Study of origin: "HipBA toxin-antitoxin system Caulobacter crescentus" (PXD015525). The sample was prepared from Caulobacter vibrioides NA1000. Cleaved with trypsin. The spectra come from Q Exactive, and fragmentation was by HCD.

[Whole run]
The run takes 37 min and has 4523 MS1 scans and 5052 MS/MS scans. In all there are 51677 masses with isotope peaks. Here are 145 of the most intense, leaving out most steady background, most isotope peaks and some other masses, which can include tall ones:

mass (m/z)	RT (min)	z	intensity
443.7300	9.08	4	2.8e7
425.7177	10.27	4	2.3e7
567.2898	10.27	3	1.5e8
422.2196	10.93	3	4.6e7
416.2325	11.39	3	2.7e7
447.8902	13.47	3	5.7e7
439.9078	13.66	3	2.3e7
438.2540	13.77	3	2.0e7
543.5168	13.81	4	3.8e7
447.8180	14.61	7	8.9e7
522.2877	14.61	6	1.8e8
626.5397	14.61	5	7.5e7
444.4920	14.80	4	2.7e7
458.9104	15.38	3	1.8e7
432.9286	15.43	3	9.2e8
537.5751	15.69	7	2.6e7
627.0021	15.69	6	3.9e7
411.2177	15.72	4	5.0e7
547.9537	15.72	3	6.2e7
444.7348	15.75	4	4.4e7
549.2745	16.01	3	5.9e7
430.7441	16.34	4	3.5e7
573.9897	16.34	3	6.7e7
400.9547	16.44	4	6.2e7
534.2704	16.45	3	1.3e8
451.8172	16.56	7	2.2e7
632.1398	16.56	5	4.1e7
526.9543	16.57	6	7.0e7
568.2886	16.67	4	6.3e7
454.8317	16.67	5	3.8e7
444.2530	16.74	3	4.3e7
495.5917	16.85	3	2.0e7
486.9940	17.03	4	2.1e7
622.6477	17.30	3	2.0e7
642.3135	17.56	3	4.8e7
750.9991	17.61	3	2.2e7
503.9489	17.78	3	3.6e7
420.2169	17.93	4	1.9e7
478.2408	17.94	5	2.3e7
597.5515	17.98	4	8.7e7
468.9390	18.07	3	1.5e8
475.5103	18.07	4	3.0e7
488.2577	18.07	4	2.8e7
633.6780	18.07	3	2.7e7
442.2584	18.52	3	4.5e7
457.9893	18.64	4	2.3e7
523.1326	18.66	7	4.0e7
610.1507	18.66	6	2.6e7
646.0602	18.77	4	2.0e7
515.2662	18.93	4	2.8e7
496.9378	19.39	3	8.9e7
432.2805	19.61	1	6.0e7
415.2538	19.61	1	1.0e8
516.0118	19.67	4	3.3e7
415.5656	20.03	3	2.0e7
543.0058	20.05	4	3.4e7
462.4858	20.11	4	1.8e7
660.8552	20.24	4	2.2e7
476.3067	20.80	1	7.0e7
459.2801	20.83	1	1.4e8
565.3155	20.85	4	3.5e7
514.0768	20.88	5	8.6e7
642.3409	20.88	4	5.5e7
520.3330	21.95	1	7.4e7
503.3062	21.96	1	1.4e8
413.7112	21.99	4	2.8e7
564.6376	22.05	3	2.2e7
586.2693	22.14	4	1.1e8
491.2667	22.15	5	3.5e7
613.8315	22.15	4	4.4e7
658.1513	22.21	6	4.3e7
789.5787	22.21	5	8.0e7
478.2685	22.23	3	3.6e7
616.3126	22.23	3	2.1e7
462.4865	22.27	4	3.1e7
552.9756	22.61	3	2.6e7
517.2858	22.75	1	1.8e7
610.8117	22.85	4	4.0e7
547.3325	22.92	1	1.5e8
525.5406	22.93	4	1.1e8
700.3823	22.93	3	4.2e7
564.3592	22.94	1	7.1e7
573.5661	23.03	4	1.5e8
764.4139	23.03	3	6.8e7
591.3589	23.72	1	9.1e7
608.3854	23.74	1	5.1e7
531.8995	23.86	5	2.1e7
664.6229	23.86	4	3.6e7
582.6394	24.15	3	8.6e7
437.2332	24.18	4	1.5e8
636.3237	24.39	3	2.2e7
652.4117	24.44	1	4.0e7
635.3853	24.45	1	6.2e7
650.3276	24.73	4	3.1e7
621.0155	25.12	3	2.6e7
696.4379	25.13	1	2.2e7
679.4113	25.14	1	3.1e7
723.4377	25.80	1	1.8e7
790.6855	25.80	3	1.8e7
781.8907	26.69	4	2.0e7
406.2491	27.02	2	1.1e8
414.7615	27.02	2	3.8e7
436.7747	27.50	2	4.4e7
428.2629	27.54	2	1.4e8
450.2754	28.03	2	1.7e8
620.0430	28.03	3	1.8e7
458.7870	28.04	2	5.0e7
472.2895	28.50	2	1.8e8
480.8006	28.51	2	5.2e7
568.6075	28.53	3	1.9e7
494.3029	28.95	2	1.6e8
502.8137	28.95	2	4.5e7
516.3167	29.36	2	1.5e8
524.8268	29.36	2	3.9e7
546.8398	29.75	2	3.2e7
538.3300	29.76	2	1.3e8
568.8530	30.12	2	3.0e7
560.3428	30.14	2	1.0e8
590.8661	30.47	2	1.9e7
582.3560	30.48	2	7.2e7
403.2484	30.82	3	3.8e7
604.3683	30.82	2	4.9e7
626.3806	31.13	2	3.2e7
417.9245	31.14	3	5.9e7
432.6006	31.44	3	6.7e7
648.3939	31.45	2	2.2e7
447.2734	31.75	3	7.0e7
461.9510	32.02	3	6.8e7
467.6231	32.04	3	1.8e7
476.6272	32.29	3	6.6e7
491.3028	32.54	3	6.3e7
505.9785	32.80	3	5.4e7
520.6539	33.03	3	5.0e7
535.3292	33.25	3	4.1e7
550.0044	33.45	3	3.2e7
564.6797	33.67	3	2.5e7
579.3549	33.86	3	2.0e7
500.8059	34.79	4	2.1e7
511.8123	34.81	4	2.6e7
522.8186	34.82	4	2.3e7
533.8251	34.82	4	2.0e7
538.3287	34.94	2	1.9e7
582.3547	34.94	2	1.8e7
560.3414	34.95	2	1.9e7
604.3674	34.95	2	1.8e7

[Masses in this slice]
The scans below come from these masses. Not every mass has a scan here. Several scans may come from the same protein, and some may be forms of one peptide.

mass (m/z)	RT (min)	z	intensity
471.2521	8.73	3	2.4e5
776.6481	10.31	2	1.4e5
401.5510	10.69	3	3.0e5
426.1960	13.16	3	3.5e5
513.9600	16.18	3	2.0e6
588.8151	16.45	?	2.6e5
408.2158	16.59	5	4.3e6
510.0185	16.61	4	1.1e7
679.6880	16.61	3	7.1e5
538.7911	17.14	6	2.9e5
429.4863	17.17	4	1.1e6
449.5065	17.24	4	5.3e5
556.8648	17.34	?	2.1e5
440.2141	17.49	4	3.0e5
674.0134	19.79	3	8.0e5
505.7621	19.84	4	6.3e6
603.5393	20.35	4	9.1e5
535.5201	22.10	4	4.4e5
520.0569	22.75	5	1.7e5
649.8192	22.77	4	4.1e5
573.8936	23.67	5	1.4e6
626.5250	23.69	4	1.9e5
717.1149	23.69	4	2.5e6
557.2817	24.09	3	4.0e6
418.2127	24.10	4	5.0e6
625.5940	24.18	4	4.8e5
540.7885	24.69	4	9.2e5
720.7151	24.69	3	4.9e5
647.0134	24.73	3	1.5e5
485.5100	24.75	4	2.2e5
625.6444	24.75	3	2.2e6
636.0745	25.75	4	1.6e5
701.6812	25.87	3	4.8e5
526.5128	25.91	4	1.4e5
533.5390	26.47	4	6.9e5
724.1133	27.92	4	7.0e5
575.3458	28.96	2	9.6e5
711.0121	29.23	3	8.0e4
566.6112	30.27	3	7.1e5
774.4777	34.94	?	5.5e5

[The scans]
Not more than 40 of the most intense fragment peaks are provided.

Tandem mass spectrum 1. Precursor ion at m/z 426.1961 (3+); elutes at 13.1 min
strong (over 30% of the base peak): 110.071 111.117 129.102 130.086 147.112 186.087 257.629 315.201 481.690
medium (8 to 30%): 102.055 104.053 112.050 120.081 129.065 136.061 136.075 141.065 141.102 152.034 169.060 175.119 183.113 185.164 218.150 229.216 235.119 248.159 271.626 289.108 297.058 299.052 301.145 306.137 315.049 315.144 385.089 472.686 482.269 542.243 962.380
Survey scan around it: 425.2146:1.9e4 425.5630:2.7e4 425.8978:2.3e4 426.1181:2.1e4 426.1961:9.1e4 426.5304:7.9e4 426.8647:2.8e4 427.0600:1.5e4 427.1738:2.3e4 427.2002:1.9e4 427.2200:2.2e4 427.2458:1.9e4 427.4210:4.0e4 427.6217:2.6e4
Assignment: (fo)-YRGHSMSDPAK
Confidence: favoured
Peaks accounted for: immonium M (104.05) | immonium H (110.07) | y1-H2O (129.10) | y1-NH3 (130.09) | immonium Y (136.08) | y1 (147.11) | y2 (218.15) | b4²⁺ (271.63) | b5-H2O²⁺ (306.14) | b5²⁺ (315.14) | y3 (315.20) | b8-H2O²⁺ (472.69) | b8²⁺ (481.69) | b4 (542.24) | b8 (962.38)

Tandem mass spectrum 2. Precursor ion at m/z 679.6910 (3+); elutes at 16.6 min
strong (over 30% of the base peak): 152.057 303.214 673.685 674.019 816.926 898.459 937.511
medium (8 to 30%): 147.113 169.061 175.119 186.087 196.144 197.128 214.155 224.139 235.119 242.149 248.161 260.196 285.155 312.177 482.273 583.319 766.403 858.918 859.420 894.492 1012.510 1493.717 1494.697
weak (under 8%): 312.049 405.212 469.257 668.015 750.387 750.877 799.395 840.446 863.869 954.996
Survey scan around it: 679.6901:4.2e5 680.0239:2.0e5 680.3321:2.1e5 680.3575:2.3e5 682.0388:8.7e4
Assignment: QLYTGATHRDYVTLDKR
Confidence: secure
Peaks accounted for: y1 (175.12) | a2 (214.16) | b2-H2O (224.14) | b2 (242.15) | y2 (303.21) | b3 (405.21) | y9²⁺ (583.32) | p-H2O³⁺ (673.69) | p-NH3³⁺ (674.02) | y13²⁺ (766.40) | y14²⁺ (816.93) | b15-H2O²⁺ (858.92) | b15-NH3²⁺ (859.42) | y15²⁺ (898.46) | y16²⁺ (955.00)

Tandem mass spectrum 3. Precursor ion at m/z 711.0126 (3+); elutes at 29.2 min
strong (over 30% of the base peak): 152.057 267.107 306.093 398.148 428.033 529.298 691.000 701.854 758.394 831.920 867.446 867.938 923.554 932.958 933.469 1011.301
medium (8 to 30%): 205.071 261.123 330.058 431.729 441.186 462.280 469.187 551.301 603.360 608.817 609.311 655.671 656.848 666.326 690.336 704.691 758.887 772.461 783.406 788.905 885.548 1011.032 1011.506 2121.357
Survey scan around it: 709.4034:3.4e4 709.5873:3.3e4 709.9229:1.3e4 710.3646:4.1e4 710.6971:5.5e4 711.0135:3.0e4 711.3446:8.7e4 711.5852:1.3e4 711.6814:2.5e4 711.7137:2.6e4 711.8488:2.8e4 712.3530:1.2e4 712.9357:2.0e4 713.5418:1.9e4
Assignment: (fo)-THMAFLADDLLEGREAGTR
Confidence: outside chance
Peaks accounted for: b2 (267.11) | b3 (398.15) | a4 (441.19) | b4 (469.19) | y10²⁺ (551.30) | y11²⁺ (608.82) | y12²⁺ (666.33) | y13²⁺ (701.85) | y14²⁺ (758.39) | y15²⁺ (831.92) | y16²⁺ (867.45) | y17²⁺ (932.96)

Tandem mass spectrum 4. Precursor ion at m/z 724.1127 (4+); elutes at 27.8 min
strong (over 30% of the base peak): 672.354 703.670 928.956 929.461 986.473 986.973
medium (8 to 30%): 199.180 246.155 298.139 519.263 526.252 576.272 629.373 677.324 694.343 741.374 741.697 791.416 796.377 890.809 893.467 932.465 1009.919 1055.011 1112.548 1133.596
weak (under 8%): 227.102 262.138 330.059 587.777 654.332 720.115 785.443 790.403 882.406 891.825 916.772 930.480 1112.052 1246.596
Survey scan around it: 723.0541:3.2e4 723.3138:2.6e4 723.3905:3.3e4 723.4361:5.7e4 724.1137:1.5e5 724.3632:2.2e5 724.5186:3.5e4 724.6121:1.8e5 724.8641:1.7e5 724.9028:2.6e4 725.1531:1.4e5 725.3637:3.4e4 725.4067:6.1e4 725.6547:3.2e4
Assignment: unidentified

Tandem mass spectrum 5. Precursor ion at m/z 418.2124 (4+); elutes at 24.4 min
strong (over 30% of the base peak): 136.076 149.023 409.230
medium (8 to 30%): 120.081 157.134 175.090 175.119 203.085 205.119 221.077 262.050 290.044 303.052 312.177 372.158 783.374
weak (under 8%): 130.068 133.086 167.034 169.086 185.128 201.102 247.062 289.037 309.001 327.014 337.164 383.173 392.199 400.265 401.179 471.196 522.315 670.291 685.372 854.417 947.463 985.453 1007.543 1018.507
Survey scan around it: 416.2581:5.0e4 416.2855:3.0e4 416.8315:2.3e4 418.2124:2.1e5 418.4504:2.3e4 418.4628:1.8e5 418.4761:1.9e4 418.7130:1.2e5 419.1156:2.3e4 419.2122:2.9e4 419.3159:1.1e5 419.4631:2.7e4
Assignment: MALAQHAFDYLPHR
Confidence: secure
Peaks accounted for: immonium F (120.08) | immonium Y (136.08) | int AL-CO (157.13) | a2 (175.09) | y1 (175.12) | int AL (185.13) | b2 (203.09) | y3²⁺ (205.12) | y2 (312.18) | int AQH (337.16) | y3-NH3 (392.20) | y3 (409.23) | int HAFD (471.20) | y4 (522.32) | y5 (685.37) | y6-NH3 (783.37) | y7 (947.46) | b9 (985.45) | y8 (1018.51)

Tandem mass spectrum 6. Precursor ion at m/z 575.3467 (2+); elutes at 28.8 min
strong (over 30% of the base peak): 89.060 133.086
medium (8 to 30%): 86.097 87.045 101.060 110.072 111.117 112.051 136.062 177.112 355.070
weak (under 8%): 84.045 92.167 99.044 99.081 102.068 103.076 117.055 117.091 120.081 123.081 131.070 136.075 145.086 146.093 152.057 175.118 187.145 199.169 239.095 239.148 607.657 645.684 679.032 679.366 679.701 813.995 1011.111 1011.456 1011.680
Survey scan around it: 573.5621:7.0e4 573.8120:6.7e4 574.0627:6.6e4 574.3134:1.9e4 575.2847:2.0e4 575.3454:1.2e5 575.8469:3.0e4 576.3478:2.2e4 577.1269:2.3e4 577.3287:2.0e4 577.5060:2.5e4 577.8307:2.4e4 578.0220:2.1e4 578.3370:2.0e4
Assignment: none found

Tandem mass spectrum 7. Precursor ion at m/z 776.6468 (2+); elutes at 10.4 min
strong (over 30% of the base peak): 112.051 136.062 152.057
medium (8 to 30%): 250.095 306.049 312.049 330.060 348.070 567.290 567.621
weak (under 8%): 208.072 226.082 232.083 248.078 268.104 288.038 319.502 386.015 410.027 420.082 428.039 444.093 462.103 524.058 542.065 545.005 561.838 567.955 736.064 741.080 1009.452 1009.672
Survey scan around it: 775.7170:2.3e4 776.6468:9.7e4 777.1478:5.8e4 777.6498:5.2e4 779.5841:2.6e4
Assignment: unknown

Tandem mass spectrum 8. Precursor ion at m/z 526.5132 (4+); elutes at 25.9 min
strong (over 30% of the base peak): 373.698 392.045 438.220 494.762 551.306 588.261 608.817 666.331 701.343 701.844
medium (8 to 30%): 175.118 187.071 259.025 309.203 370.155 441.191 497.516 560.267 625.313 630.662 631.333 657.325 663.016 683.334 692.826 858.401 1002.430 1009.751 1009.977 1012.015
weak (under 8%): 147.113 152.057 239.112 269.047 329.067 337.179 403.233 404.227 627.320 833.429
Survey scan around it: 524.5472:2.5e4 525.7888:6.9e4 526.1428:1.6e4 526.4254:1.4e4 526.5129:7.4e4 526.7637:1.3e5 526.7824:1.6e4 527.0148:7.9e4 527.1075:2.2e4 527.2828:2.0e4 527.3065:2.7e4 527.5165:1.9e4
Assignment: THMAFLADDLLEGREAGTR
Confidence: secure
Peaks accounted for: y1 (175.12) | int AD (187.07) | b2 (239.11) | b3 (370.16) | y7²⁺ (373.70) | int AFLA (403.23) | y4 (404.23) | y8²⁺ (438.22) | b4 (441.19) | y9²⁺ (494.76) | y10²⁺ (551.31) | a5 (560.27) | b5 (588.26) | y11²⁺ (608.82) | y12-H2O²⁺ (657.33) | y12²⁺ (666.33) | b6-H2O (683.33) | b6 (701.34) | y13²⁺ (701.84) | y8-NH3 (858.40) | b9 (1002.43)

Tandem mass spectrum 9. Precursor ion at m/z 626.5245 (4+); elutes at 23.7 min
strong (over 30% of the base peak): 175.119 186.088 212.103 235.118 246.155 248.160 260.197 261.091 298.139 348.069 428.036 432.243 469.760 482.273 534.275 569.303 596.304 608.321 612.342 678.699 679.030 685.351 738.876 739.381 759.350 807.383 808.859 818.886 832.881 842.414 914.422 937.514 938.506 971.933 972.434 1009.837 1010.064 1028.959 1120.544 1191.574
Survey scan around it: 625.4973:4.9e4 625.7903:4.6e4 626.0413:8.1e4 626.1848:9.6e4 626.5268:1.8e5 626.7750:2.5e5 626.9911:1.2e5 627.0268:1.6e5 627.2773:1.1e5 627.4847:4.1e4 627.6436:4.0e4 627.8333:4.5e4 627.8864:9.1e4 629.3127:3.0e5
Assignment: VGEFHYLHHAPDGGFYDNPAEM
Confidence: probable
Peaks accounted for: y2-H2O (261.09) | int PAE (298.14) | b14²⁺ (759.35) | b15²⁺ (832.88) | b16²⁺ (914.42) | b17²⁺ (971.93) | b17²⁺ 13C (972.43) | b18²⁺ (1028.96) | b9 (1120.54) | b10 (1191.57)

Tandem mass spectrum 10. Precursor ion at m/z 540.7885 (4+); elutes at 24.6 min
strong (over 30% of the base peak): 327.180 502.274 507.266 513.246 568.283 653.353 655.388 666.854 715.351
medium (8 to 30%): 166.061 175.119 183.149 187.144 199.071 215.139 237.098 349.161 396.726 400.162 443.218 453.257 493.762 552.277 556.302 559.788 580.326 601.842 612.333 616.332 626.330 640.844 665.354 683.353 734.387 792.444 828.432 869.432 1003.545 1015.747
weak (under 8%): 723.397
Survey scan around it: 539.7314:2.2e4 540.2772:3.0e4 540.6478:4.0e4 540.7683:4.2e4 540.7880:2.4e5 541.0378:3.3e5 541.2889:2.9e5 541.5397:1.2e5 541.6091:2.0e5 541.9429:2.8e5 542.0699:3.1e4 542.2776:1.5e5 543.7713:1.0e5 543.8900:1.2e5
Assignment: RGAPADFLTLDPNHPNLVGR
Confidence: secure
Peaks accounted for: y1 (175.12) | int LT-CO (187.14) | int LT (215.14) | int PNH (349.16) | y7²⁺ (396.73) | b5 (453.26) | y9-NH3²⁺ (493.76) | y9²⁺ (502.27) | y10²⁺ (559.79) | b6 (568.28) | y11²⁺ (616.33) | y6 (655.39) | y12²⁺ (666.85) | b7 (715.35) | y13²⁺ (723.40) | y7 (792.44) | b8 (828.43) | y9 (1003.55)

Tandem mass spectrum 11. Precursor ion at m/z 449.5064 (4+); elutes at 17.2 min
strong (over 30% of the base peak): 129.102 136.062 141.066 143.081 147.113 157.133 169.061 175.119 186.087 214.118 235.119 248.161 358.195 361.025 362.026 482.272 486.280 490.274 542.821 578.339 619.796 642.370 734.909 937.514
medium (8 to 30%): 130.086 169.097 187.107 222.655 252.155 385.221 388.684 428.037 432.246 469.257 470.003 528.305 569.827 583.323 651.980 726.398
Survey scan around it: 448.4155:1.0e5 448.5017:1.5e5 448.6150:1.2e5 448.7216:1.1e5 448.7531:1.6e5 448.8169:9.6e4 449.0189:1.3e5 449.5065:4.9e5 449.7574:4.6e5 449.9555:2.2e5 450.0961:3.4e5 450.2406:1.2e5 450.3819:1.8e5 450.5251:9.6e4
Assignment: AAALGGAQALGAGRGELRR
Confidence: probable
Alternative assignments: AAAIGGAQALGAGRGELRR, outside chance
I/L variants: identical fragment masses.
Fragments explained for the first candidate: b2 (143.08) | y1 (175.12) | int GGA (186.09) | b3 (214.12) | y3²⁺ (222.66) | y6-NH3²⁺ (385.22) | y9²⁺ (486.28) | y15³⁺ (490.27) | y10²⁺ (542.82) | y11-NH3²⁺ (569.83) | y11²⁺ (578.34) | b14²⁺ (583.32) | y12²⁺ (642.37) | y15-NH3²⁺ (726.40) | y15²⁺ (734.91)

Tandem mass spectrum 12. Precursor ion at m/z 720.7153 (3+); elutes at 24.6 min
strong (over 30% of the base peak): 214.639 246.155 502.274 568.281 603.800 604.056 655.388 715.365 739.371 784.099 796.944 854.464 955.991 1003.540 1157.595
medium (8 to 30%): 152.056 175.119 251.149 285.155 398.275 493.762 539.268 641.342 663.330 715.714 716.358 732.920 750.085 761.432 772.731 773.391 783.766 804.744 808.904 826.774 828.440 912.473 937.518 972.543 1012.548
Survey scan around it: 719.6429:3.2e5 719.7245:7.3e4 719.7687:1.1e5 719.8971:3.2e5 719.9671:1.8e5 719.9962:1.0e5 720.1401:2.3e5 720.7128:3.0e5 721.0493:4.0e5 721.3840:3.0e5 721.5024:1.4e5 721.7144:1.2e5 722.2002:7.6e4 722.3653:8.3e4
The same neutral mass as scan 10, in a different charge state and at about the same time. Shared peaks include that scan's b6, b8, y1, y6, y9 and y9²⁺.
Assignment: RGAPADFLTLDPNHPNLVGR
Confidence: probable
Peaks accounted for: y1 (175.12) | y9-NH3²⁺ (493.76) | y9²⁺ (502.27) | b6 (568.28) | y6 (655.39) | b8 (828.44) | b18-H2O²⁺ (955.99) | y9 (1003.54) | b11 (1157.60)

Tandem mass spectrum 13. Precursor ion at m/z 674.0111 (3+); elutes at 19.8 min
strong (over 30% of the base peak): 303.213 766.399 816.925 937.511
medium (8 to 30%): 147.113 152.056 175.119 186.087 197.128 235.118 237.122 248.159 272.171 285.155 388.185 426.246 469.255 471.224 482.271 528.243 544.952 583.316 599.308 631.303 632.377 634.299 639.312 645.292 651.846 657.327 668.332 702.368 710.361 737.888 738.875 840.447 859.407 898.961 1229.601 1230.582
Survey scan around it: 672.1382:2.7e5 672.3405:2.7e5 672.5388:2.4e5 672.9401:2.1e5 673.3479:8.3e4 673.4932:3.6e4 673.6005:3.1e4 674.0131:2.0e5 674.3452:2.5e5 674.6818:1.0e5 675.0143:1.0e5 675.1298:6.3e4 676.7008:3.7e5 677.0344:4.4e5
Relative to scan 2, this peptide measures about 17.04 Da lighter. The peaks in common include scan 2's y1, y2, y9²⁺, y13²⁺ and y14²⁺.
Assignment: (pyro)-QLYTGATHRDYVTLDKR
Confidence: secure
Peaks accounted for: y1 (175.12) | a2 (197.13) | y2 (303.21) | b3 (388.19) | b4-H2O (471.22) | b5-H2O (528.24) | y14³⁺ (544.95) | y9²⁺ (583.32) | y15³⁺ (599.31) | y5 (632.38) | b11²⁺ (645.29) | y10²⁺ (651.85) | p-NH3³⁺ (668.33) | y11²⁺ (702.37) | y12²⁺ (737.89) | y13²⁺ (766.40) | y14²⁺ (816.93) | b15²⁺ (859.41)

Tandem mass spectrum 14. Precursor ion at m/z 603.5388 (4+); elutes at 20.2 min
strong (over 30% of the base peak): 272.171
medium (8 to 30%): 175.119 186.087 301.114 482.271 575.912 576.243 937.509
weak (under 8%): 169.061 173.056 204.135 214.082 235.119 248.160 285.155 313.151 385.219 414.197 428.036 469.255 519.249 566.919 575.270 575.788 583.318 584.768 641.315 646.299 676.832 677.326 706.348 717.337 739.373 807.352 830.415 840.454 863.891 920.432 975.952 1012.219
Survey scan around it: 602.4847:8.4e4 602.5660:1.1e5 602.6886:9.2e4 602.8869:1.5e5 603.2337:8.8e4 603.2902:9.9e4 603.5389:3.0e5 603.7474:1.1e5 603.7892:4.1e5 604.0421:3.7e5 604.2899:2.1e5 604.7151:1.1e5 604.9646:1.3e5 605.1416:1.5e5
Assignment: GDQIITGYRDHGHMLAAGMDPR
Confidence: probable
Peaks accounted for: b2 (173.06) | y1 (175.12) | y2 (272.17) | b3 (301.11) | b4 (414.20) | y6 (646.30) | y7 (717.34) | y8 (830.42) | y15²⁺ (863.89)

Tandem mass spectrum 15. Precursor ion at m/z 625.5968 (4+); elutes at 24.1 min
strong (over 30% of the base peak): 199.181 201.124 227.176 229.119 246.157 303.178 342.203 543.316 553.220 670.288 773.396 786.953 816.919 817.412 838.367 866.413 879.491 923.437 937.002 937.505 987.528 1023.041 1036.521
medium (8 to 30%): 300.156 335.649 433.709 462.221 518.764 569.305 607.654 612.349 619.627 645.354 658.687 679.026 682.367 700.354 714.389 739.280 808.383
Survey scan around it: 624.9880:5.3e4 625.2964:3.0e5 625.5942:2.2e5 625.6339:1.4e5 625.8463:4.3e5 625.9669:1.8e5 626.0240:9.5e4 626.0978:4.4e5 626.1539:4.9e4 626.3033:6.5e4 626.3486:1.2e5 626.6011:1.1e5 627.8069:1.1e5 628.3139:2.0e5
Assignment: LLDLATDGQGGPRPLTLTHPDALK
Confidence: probable
Peaks accounted for: a2 (199.18) | b2 (227.18) | int DLA (300.16) | b3 (342.20) | y5 (543.32) | y19³⁺ (658.69) | y20³⁺ (682.37) | y15²⁺ (786.95) | y17²⁺ (879.49) | y18²⁺ (937.00) | y18²⁺ 13C (937.51) | y19²⁺ (987.53) | y20²⁺ (1023.04)

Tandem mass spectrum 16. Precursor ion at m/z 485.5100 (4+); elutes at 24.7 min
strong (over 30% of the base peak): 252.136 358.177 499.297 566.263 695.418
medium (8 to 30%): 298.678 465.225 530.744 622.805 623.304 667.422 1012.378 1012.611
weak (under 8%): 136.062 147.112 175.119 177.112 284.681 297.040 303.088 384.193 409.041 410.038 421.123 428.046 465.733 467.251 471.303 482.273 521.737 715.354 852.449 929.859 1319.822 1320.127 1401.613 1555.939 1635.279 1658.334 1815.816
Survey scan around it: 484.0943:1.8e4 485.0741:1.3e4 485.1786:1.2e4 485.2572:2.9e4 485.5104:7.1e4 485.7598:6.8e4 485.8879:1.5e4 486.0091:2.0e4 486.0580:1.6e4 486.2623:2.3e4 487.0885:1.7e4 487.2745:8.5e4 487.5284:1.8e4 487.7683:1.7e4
Assignment: TRQLPVLAMVDPDDRGR
Confidence: secure
Peaks accounted for: y1 (175.12) | y4²⁺ (252.14) | b5²⁺ (298.68) | y6²⁺ (358.18) | y8²⁺ (465.23) | a4 (471.30) | b4-NH3 (482.27) | b4 (499.30) | y9-H2O²⁺ (521.74) | y9²⁺ (530.74) | y10²⁺ (566.26) | y11²⁺ (622.81) | a6 (667.42) | b6 (695.42) | y6 (715.35)

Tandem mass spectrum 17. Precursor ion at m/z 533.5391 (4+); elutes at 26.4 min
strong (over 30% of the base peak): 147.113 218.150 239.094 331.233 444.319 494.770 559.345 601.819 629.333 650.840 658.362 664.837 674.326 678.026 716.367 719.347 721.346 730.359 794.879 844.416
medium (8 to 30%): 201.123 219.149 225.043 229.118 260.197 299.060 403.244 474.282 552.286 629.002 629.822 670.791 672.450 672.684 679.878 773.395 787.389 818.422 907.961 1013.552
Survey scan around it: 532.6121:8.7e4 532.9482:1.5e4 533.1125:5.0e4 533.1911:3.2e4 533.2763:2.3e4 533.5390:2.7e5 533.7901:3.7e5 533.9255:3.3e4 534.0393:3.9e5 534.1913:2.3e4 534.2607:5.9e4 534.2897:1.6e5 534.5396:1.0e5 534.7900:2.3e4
Assignment: VFRAPSDQERAAMLDLLAK
Confidence: secure
Peaks accounted for: y1 (147.11) | y2-NH3 (201.12) | y2 (218.15) | a2 (219.15) | int LD (229.12) | y3 (331.23) | b3 (403.24) | y4 (444.32) | b4 (474.28) | y5 (559.35) | y17³⁺ (629.00) | y17³⁺ 13C (629.33) | b6 (658.36) | b12²⁺ (664.84) | y18³⁺ (678.03) | y12²⁺ (679.88) | b13-H2O²⁺ (721.35) | b13²⁺ (730.36) | b7 (773.40) | b15²⁺ (844.42)

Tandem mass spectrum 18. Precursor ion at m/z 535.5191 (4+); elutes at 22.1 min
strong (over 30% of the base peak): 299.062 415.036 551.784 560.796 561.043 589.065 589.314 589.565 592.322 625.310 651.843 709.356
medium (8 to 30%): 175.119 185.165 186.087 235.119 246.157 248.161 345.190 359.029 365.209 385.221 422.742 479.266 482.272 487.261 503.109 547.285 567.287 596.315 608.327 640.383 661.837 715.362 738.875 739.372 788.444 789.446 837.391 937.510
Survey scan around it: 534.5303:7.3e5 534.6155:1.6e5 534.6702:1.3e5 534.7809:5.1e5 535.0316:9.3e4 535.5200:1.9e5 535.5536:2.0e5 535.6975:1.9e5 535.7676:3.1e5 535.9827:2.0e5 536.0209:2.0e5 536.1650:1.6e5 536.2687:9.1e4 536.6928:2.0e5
Assignment: FRFSSPDSIEEIRNQSAR
Confidence: secure
Peaks accounted for: y1 (175.12) | y2 (246.16) | y7²⁺ (422.74) | y8²⁺ (487.26) | y9²⁺ (551.78) | y10²⁺ (608.33) | b5 (625.31) | y11²⁺ (651.84) | y12²⁺ (709.36) | b7 (837.39)

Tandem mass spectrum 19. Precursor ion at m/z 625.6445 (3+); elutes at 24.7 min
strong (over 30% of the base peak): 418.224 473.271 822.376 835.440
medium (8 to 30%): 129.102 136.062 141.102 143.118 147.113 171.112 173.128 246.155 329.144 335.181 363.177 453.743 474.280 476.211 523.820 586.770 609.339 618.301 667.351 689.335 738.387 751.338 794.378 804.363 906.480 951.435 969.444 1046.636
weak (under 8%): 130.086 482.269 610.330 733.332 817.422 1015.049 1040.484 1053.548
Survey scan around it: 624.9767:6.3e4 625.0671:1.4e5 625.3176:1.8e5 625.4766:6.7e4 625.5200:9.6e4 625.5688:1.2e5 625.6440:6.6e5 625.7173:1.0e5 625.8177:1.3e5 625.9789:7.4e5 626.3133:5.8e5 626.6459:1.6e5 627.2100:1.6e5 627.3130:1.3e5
Assignment: (fo)-KGDFFGAAFAPAGHPSAAK
Confidence: favoured
Peaks accounted for: a1 (129.10) | y1-NH3 (130.09) | y1 (147.11) | b3 (329.14) | int PAGH (363.18) | y9²⁺ (418.22) | y10²⁺ (453.74) | y5 (473.27) | b4 (476.21) | y6 (610.33) | y7 (667.35) | b7-H2O (733.33) | y8 (738.39) | b7 (751.34) | a8 (794.38) | b8-H2O (804.36) | y9-H2O (817.42) | b8 (822.38) | y9 (835.44) | y10 (906.48) | b9-H2O (951.44) | b9 (969.44) | b10 (1040.48) | y11 (1053.55)

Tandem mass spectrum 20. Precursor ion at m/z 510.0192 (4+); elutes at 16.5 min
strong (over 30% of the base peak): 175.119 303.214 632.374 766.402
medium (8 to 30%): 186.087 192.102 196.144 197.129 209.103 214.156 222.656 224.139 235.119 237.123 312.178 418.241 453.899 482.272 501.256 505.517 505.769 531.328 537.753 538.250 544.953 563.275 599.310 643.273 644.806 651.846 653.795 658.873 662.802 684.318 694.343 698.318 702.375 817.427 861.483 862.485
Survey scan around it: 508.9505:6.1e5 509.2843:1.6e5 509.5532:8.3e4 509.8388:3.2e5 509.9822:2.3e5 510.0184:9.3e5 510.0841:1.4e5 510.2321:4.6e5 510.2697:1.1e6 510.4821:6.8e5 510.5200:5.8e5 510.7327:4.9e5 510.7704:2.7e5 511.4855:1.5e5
Same neutral mass as scan 2, in a different charge state and at about the same time. Recurring here: scan 2's y1, y2 and y13²⁺.
Assignment: QLYTGATHRDYVTLDKR
Confidence: secure
Peaks accounted for: y1 (175.12) | a2 (214.16) | b2-H2O (224.14) | y2 (303.21) | y3 (418.24) | p-H2O⁴⁺ (505.52) | p-NH3⁴⁺ (505.77) | y4 (531.33) | y14³⁺ (544.95) | b5 (563.28) | y15³⁺ (599.31) | y5 (632.37) | b11-H2O²⁺ (644.81) | y10²⁺ (651.85) | b12-H2O²⁺ (694.34) | y11²⁺ (702.38) | y13²⁺ (766.40)

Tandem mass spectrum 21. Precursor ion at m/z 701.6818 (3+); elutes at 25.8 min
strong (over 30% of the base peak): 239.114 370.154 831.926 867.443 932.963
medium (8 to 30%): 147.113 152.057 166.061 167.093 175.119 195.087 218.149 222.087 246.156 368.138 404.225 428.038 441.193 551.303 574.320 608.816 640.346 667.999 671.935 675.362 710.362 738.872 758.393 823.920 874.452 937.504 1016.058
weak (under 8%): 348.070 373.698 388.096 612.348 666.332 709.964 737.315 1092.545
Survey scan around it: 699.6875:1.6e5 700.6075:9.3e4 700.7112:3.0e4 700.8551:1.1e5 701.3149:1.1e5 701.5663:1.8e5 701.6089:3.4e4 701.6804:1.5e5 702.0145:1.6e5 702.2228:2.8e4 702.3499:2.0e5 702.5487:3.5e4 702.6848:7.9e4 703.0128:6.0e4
The same neutral mass as scan 8, in a different charge state and at about the same time. Shared peaks include scan 8's b3, b4, y1, y4, y7²⁺, y10²⁺, y11²⁺ and y12²⁺.
Assignment: THMAFLADDLLEGREAGTR
Confidence: secure
Peaks accounted for: y1 (175.12) | b2 (239.11) | b3 (370.15) | y7²⁺ (373.70) | y4 (404.23) | b4 (441.19) | y10²⁺ (551.30) | y11²⁺ (608.82) | y12²⁺ (666.33) | y18³⁺ (668.00) | y14²⁺ (758.39) | y15²⁺ (831.93) | y16²⁺ (867.44) | y17²⁺ (932.96)

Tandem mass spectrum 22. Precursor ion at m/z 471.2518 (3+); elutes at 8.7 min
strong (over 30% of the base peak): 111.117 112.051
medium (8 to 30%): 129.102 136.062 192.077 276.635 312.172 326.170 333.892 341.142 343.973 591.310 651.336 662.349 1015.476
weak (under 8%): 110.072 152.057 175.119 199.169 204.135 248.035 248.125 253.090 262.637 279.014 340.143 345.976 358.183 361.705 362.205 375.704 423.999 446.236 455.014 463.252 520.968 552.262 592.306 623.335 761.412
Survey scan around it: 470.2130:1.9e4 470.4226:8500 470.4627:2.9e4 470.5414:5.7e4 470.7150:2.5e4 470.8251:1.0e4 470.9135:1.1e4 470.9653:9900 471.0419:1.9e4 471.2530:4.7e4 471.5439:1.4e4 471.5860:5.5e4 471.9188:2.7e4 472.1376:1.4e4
Assignment: SNRHGVVAGATGTGK
Confidence: secure
Peaks accounted for: immonium H (110.07) | y1-H2O (129.10) | y2 (204.14) | b4²⁺ (248.13) | b5²⁺ (276.64) | b6²⁺ (326.17) | b3 (358.18) | y4 (362.21) | b7²⁺ (375.70) | y5 (463.25) | b5 (552.26) | y7 (591.31) | a6 (623.34) | b6 (651.34) | y8 (662.35) | y9 (761.41)

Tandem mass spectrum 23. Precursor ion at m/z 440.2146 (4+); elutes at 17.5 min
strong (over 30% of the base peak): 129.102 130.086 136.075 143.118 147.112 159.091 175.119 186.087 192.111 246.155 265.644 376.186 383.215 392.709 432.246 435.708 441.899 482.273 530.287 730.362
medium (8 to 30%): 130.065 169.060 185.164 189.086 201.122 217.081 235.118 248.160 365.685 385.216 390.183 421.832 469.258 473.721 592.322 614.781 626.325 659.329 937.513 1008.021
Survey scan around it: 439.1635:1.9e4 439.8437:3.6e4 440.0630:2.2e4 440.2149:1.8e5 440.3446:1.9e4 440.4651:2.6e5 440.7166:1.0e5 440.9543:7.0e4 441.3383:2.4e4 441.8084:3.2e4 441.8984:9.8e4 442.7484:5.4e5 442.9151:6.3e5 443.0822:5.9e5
Assignment: DRKPEWSEAEFHAR
Confidence: secure
Peaks accounted for: immonium W (159.09) | y1 (175.12) | int SE-CO (189.09) | y3²⁺ (192.11) | int SE (217.08) | y2 (246.16) | y4²⁺ (265.64) | y6²⁺ (365.69) | y3 (383.22) | p-H2O⁴⁺ (435.71) | y8²⁺ (473.72) | y4 (530.29) | b10²⁺ (614.78) | b5 (626.33) | y5 (659.33) | y6 (730.36)

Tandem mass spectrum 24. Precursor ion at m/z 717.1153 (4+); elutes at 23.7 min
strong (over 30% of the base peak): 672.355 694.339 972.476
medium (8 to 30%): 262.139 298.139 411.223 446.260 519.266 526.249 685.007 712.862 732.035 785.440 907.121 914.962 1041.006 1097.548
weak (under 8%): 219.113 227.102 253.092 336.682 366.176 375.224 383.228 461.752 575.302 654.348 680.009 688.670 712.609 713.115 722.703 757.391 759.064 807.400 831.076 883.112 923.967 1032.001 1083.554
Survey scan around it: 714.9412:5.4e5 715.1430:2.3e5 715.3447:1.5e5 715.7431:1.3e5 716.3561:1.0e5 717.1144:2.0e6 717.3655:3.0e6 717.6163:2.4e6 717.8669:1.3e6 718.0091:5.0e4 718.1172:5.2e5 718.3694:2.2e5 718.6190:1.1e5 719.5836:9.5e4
Assignment: FAELERQPGTLRDSIDDHLPEAIDK
Confidence: probable
Peaks accounted for: b2 (219.11) | int PE (227.10) | int DH (253.09) | y2 (262.14) | int PEA (298.14) | y6²⁺ (336.68) | int DHL (366.18) | y3 (375.22) | int LPEA (411.22) | y4 (446.26) | y8²⁺ (461.75) | y9²⁺ (519.27) | int PEAID (526.25) | y5 (575.30) | y6-H2O (654.35) | y6 (672.36) | b18³⁺ (694.34) | p-H2O⁴⁺ (712.61) | p-NH3⁴⁺ (712.86) | p-NH3⁴⁺ 13C (713.12) | b19³⁺ (732.04) | b13²⁺ (757.39) | y7 (785.44) | b21³⁺ (807.40) | b22³⁺ (831.08) | y23³⁺ (883.11) | b24³⁺ (907.12) | b16²⁺ (914.96) | b17²⁺ (972.48) | b18-H2O²⁺ (1032.00) | b18²⁺ (1041.01) | b19²⁺ (1097.55)

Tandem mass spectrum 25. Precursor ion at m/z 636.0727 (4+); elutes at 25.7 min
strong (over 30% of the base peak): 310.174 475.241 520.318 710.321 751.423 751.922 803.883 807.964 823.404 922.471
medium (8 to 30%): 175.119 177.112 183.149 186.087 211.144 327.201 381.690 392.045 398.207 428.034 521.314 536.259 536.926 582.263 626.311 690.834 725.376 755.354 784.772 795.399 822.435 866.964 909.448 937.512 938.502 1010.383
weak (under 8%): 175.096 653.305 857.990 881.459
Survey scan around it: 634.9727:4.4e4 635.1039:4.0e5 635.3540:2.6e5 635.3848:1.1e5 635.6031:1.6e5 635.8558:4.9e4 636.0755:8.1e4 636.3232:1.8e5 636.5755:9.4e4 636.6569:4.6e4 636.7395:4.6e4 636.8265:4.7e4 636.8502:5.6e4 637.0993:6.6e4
Assignment: VGIGVSPDPLPEEGLFTRSDHYR
Confidence: probable
Peaks accounted for: y1 (175.12) | b4 (327.20) | y3 (475.24) | y13³⁺ (536.26) | y10²⁺ (626.31) | y11²⁺ (690.83) | b8 (725.38) | y12²⁺ (755.35) | y13²⁺ (803.88) | b9 (822.44)

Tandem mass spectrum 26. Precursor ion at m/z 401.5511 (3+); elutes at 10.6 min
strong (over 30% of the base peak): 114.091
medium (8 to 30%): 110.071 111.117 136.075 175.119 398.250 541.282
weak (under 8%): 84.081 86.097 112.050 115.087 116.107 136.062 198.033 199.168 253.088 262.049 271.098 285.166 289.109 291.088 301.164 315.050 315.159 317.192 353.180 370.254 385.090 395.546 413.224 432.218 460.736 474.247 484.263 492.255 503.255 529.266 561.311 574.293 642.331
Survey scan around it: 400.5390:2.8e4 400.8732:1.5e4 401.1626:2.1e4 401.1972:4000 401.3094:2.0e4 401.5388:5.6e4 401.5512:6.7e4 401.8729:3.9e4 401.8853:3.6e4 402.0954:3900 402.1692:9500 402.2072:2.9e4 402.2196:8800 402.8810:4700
Assignment: RQLYTGATHR
Confidence: secure
Peaks accounted for: immonium L/I (86.10) | immonium H (110.07) | immonium Y (136.08) | y1 (175.12) | b2 (285.17) | a3 (370.25) | p-H2O³⁺ (395.55) | b3 (398.25) | y3 (413.22) | y4 (484.26) | y5 (541.28) | b4 (561.31) | y6 (642.33)

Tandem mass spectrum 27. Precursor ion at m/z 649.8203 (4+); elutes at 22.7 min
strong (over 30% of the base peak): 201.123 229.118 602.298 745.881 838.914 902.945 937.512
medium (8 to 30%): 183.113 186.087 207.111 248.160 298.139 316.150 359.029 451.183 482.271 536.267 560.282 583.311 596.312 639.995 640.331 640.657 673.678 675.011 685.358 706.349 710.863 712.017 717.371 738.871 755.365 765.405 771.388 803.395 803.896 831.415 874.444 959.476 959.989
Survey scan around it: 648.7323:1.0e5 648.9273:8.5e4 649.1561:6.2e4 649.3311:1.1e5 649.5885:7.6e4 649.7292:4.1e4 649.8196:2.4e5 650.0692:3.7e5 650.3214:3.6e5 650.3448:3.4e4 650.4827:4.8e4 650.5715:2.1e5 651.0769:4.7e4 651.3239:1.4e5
Assignment: DLSFDTIGAAN(deam)GHGALPHYRPTER
Confidence: probable
Peaks accounted for: a2 (201.12) | b2 (229.12) | b3-H2O (298.14) | b3 (316.15) | int SFDT (451.18) | y17³⁺ (602.30) | y18³⁺ (640.00) | y11-NH3²⁺ (640.33) | y19³⁺ (673.68) | y20³⁺ (712.02) | y12²⁺ (717.37) | y13²⁺ (745.88) | y14²⁺ (803.40) | y14²⁺ 13C (803.90) | y15²⁺ (838.91) | y17²⁺ (902.95) | y18²⁺ (959.48)

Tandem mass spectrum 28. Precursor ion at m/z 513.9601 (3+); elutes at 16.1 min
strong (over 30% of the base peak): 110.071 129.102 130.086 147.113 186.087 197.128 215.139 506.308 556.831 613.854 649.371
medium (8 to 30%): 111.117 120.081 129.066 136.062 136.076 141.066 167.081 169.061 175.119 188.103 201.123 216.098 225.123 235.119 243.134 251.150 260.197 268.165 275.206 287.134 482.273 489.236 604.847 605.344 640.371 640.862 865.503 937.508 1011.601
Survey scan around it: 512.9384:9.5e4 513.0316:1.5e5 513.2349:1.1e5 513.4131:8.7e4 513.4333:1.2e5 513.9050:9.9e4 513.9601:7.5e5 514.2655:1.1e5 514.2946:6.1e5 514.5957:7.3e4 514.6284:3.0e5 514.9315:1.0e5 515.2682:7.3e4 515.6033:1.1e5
Assignment: ELANTPVRPTWKK
Confidence: secure
Peaks accounted for: y1-H2O (129.10) | y1-NH3 (130.09) | y1 (147.11) | int AN (186.09) | int NT-CO (188.10) | int PV (197.13) | a2 (215.14) | int NT (216.10) | b2-H2O (225.12) | b2 (243.13) | y2 (275.21) | int ANT (287.13) | y8²⁺ (506.31) | y9²⁺ (556.83) | y10-H2O²⁺ (604.85) | y10-NH3²⁺ (605.34) | y10²⁺ (613.85) | y11-H2O²⁺ (640.37) | y11-NH3²⁺ (640.86) | y11²⁺ (649.37) | y8 (1011.60)

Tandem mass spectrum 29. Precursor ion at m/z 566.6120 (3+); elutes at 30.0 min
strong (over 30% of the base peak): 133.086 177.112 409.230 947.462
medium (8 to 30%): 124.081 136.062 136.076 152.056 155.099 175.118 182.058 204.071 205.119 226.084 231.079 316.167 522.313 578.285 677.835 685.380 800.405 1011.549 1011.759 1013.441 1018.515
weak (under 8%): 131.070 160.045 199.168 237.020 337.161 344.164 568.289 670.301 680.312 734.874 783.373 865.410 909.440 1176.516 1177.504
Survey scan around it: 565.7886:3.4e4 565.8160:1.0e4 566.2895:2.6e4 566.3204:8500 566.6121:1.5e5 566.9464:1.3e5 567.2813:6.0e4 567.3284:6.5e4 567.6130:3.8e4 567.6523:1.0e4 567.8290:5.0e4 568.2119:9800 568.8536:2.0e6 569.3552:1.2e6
Relative to scan 5, this peptide measures about 27.99 Da heavier. Shared peaks include that scan's y1, y3, y3²⁺, y4, y5, y7 and y8. Moved by the same mass: scan 5's b2 to 231.08, b9 to 1013.44.
Assignment: (fo)-MALAQHAFDYLPHR
Confidence: probable
Peaks accounted for: immonium Y (136.08) | b1 (160.05) | y1 (175.12) | y3²⁺ (205.12) | b2 (231.08) | a3 (316.17) | int AQH (337.16) | b3 (344.16) | y3 (409.23) | y4 (522.31) | y9²⁺ (578.29) | y11²⁺ (677.84) | b6 (680.31) | y5 (685.38) | y6-NH3 (783.37) | y6 (800.41) | y7 (947.46) | b9 (1013.44) | y8 (1018.52) | b10 (1176.52)

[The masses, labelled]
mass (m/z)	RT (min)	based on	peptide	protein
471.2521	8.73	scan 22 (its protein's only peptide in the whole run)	SNRHGVVAGATGTGK	HerA helicase-related ATPase (A0A0H3C2P9) (rests on one peptide)
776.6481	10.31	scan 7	not assigned	-
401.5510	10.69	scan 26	RQLYTGATHR	Citrate synthase (A0A0H3C985)
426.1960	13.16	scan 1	(fo)-YRGHSMSDPAK (uncertain)	pdhA, if the peptide is right
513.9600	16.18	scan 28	ELANTPVRPTWKK	Aminopeptidase (A0A0H3CBT6)
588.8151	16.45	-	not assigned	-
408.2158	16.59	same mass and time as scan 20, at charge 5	QLYTGATHRDYVTLDKR	Citrate synthase (A0A0H3C985)
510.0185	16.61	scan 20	QLYTGATHRDYVTLDKR	Citrate synthase (A0A0H3C985)
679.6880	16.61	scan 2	QLYTGATHRDYVTLDKR	Citrate synthase (A0A0H3C985)
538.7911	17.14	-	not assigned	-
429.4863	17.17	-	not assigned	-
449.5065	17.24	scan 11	AAALGGAQALGAGRGELRR	N-formimino-L-glutamate deiminase (A0A0H3C6Y1)
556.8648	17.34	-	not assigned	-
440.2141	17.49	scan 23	DRKPEWSEAEFHAR	tipR
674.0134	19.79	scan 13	(pyro)-QLYTGATHRDYVTLDKR	Citrate synthase (A0A0H3C985)
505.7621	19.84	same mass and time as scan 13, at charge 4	(pyro)-QLYTGATHRDYVTLDKR	Citrate synthase (A0A0H3C985)
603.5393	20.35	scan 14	GDQIITGYRDHGHMLAAGMDPR	pdhA
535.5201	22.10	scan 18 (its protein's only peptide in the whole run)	FRFSSPDSIEEIRNQSAR	Glycosyltransferase family 1 protein (A0A0H3J1H3) (rests on one peptide)
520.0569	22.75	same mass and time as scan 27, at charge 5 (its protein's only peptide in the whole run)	DLSFDTIGAAN(deam)GHGALPHYRPTER	Xaa-pro aminopeptidase (A0A0H3C8H0) (rests on one peptide)
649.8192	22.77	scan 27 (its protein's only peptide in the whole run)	DLSFDTIGAAN(deam)GHGALPHYRPTER	Xaa-pro aminopeptidase (A0A0H3C8H0) (rests on one peptide)
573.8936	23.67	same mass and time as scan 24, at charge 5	FAELERQPGTLRDSIDDHLPEAIDK	tipR
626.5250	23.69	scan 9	VGEFHYLHHAPDGGFYDNPAEM	N-formimino-L-glutamate deiminase (A0A0H3C6Y1)
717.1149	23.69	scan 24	FAELERQPGTLRDSIDDHLPEAIDK	tipR
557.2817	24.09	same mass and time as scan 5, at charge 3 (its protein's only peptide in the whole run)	MALAQHAFDYLPHR	Ribonuclease D (A0A0H3CFR3) (rests on one peptide)
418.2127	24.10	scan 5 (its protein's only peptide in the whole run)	MALAQHAFDYLPHR	Ribonuclease D (A0A0H3CFR3) (rests on one peptide)
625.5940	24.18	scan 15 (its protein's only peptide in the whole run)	LLDLATDGQGGPRPLTLTHPDALK	ADP-heptose LPS heptosyltransferase (A0A0H3C9G5) (rests on one peptide)
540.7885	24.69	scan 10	RGAPADFLTLDPNHPNLVGR	N-formimino-L-glutamate deiminase (A0A0H3C6Y1)
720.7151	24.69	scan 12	RGAPADFLTLDPNHPNLVGR	N-formimino-L-glutamate deiminase (A0A0H3C6Y1)
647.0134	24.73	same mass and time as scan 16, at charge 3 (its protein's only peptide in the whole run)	TRQLPVLAMVDPDDRGR	pleD (rests on one peptide)
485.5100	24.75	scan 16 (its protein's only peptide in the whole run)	TRQLPVLAMVDPDDRGR	pleD (rests on one peptide)
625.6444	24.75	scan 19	(fo)-KGDFFGAAFAPAGHPSAAK (uncertain)	Aminopeptidase (A0A0H3CBT6), if the peptide is right
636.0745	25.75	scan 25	VGIGVSPDPLPEEGLFTRSDHYR	Aminopeptidase (A0A0H3CBT6)
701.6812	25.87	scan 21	THMAFLADDLLEGREAGTR	Aminopeptidase (A0A0H3CBT6)
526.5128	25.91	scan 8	THMAFLADDLLEGREAGTR	Aminopeptidase (A0A0H3CBT6)
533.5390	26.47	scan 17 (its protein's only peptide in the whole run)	VFRAPSDQERAAMLDLLAK	lysS (rests on one peptide)
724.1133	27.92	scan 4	not assigned	-
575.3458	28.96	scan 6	not assigned	-
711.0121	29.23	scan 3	(fo)-THMAFLADDLLEGREAGTR (only a guess)	Aminopeptidase (A0A0H3CBT6), if the peptide is right
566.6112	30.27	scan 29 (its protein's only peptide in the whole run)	(fo)-MALAQHAFDYLPHR	Ribonuclease D (A0A0H3CFR3) (rests on one peptide)
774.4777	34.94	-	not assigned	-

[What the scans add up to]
- Scans 2, 13, 20 and 26: 2 peptides of Citrate synthase (CCNA_01983, A0A0H3C985). These scans cover residues 409-426 of its 426 residues.
- Scans 8, 21, 25 and 28: 3 peptides of Aminopeptidase (CCNA_02933, A0A0H3CBT6). These scans cover residues 58-76, 459-481 and 541-553 of its 571 residues. Scans 3 and 19 may belong here too.
- Scans 9, 10, 11 and 12: 3 peptides of N-formimino-L-glutamate deiminase (CCNA_01012, A0A0H3C6Y1). These scans cover residues 124-145 and 371-408 of its 459 residues.
- Scans 23 and 24: 2 peptides of Transcriptional regulator TipR (tipR, A0A0H3C6G9). These scans cover residues 83-107 and 152-165 of its 204 residues.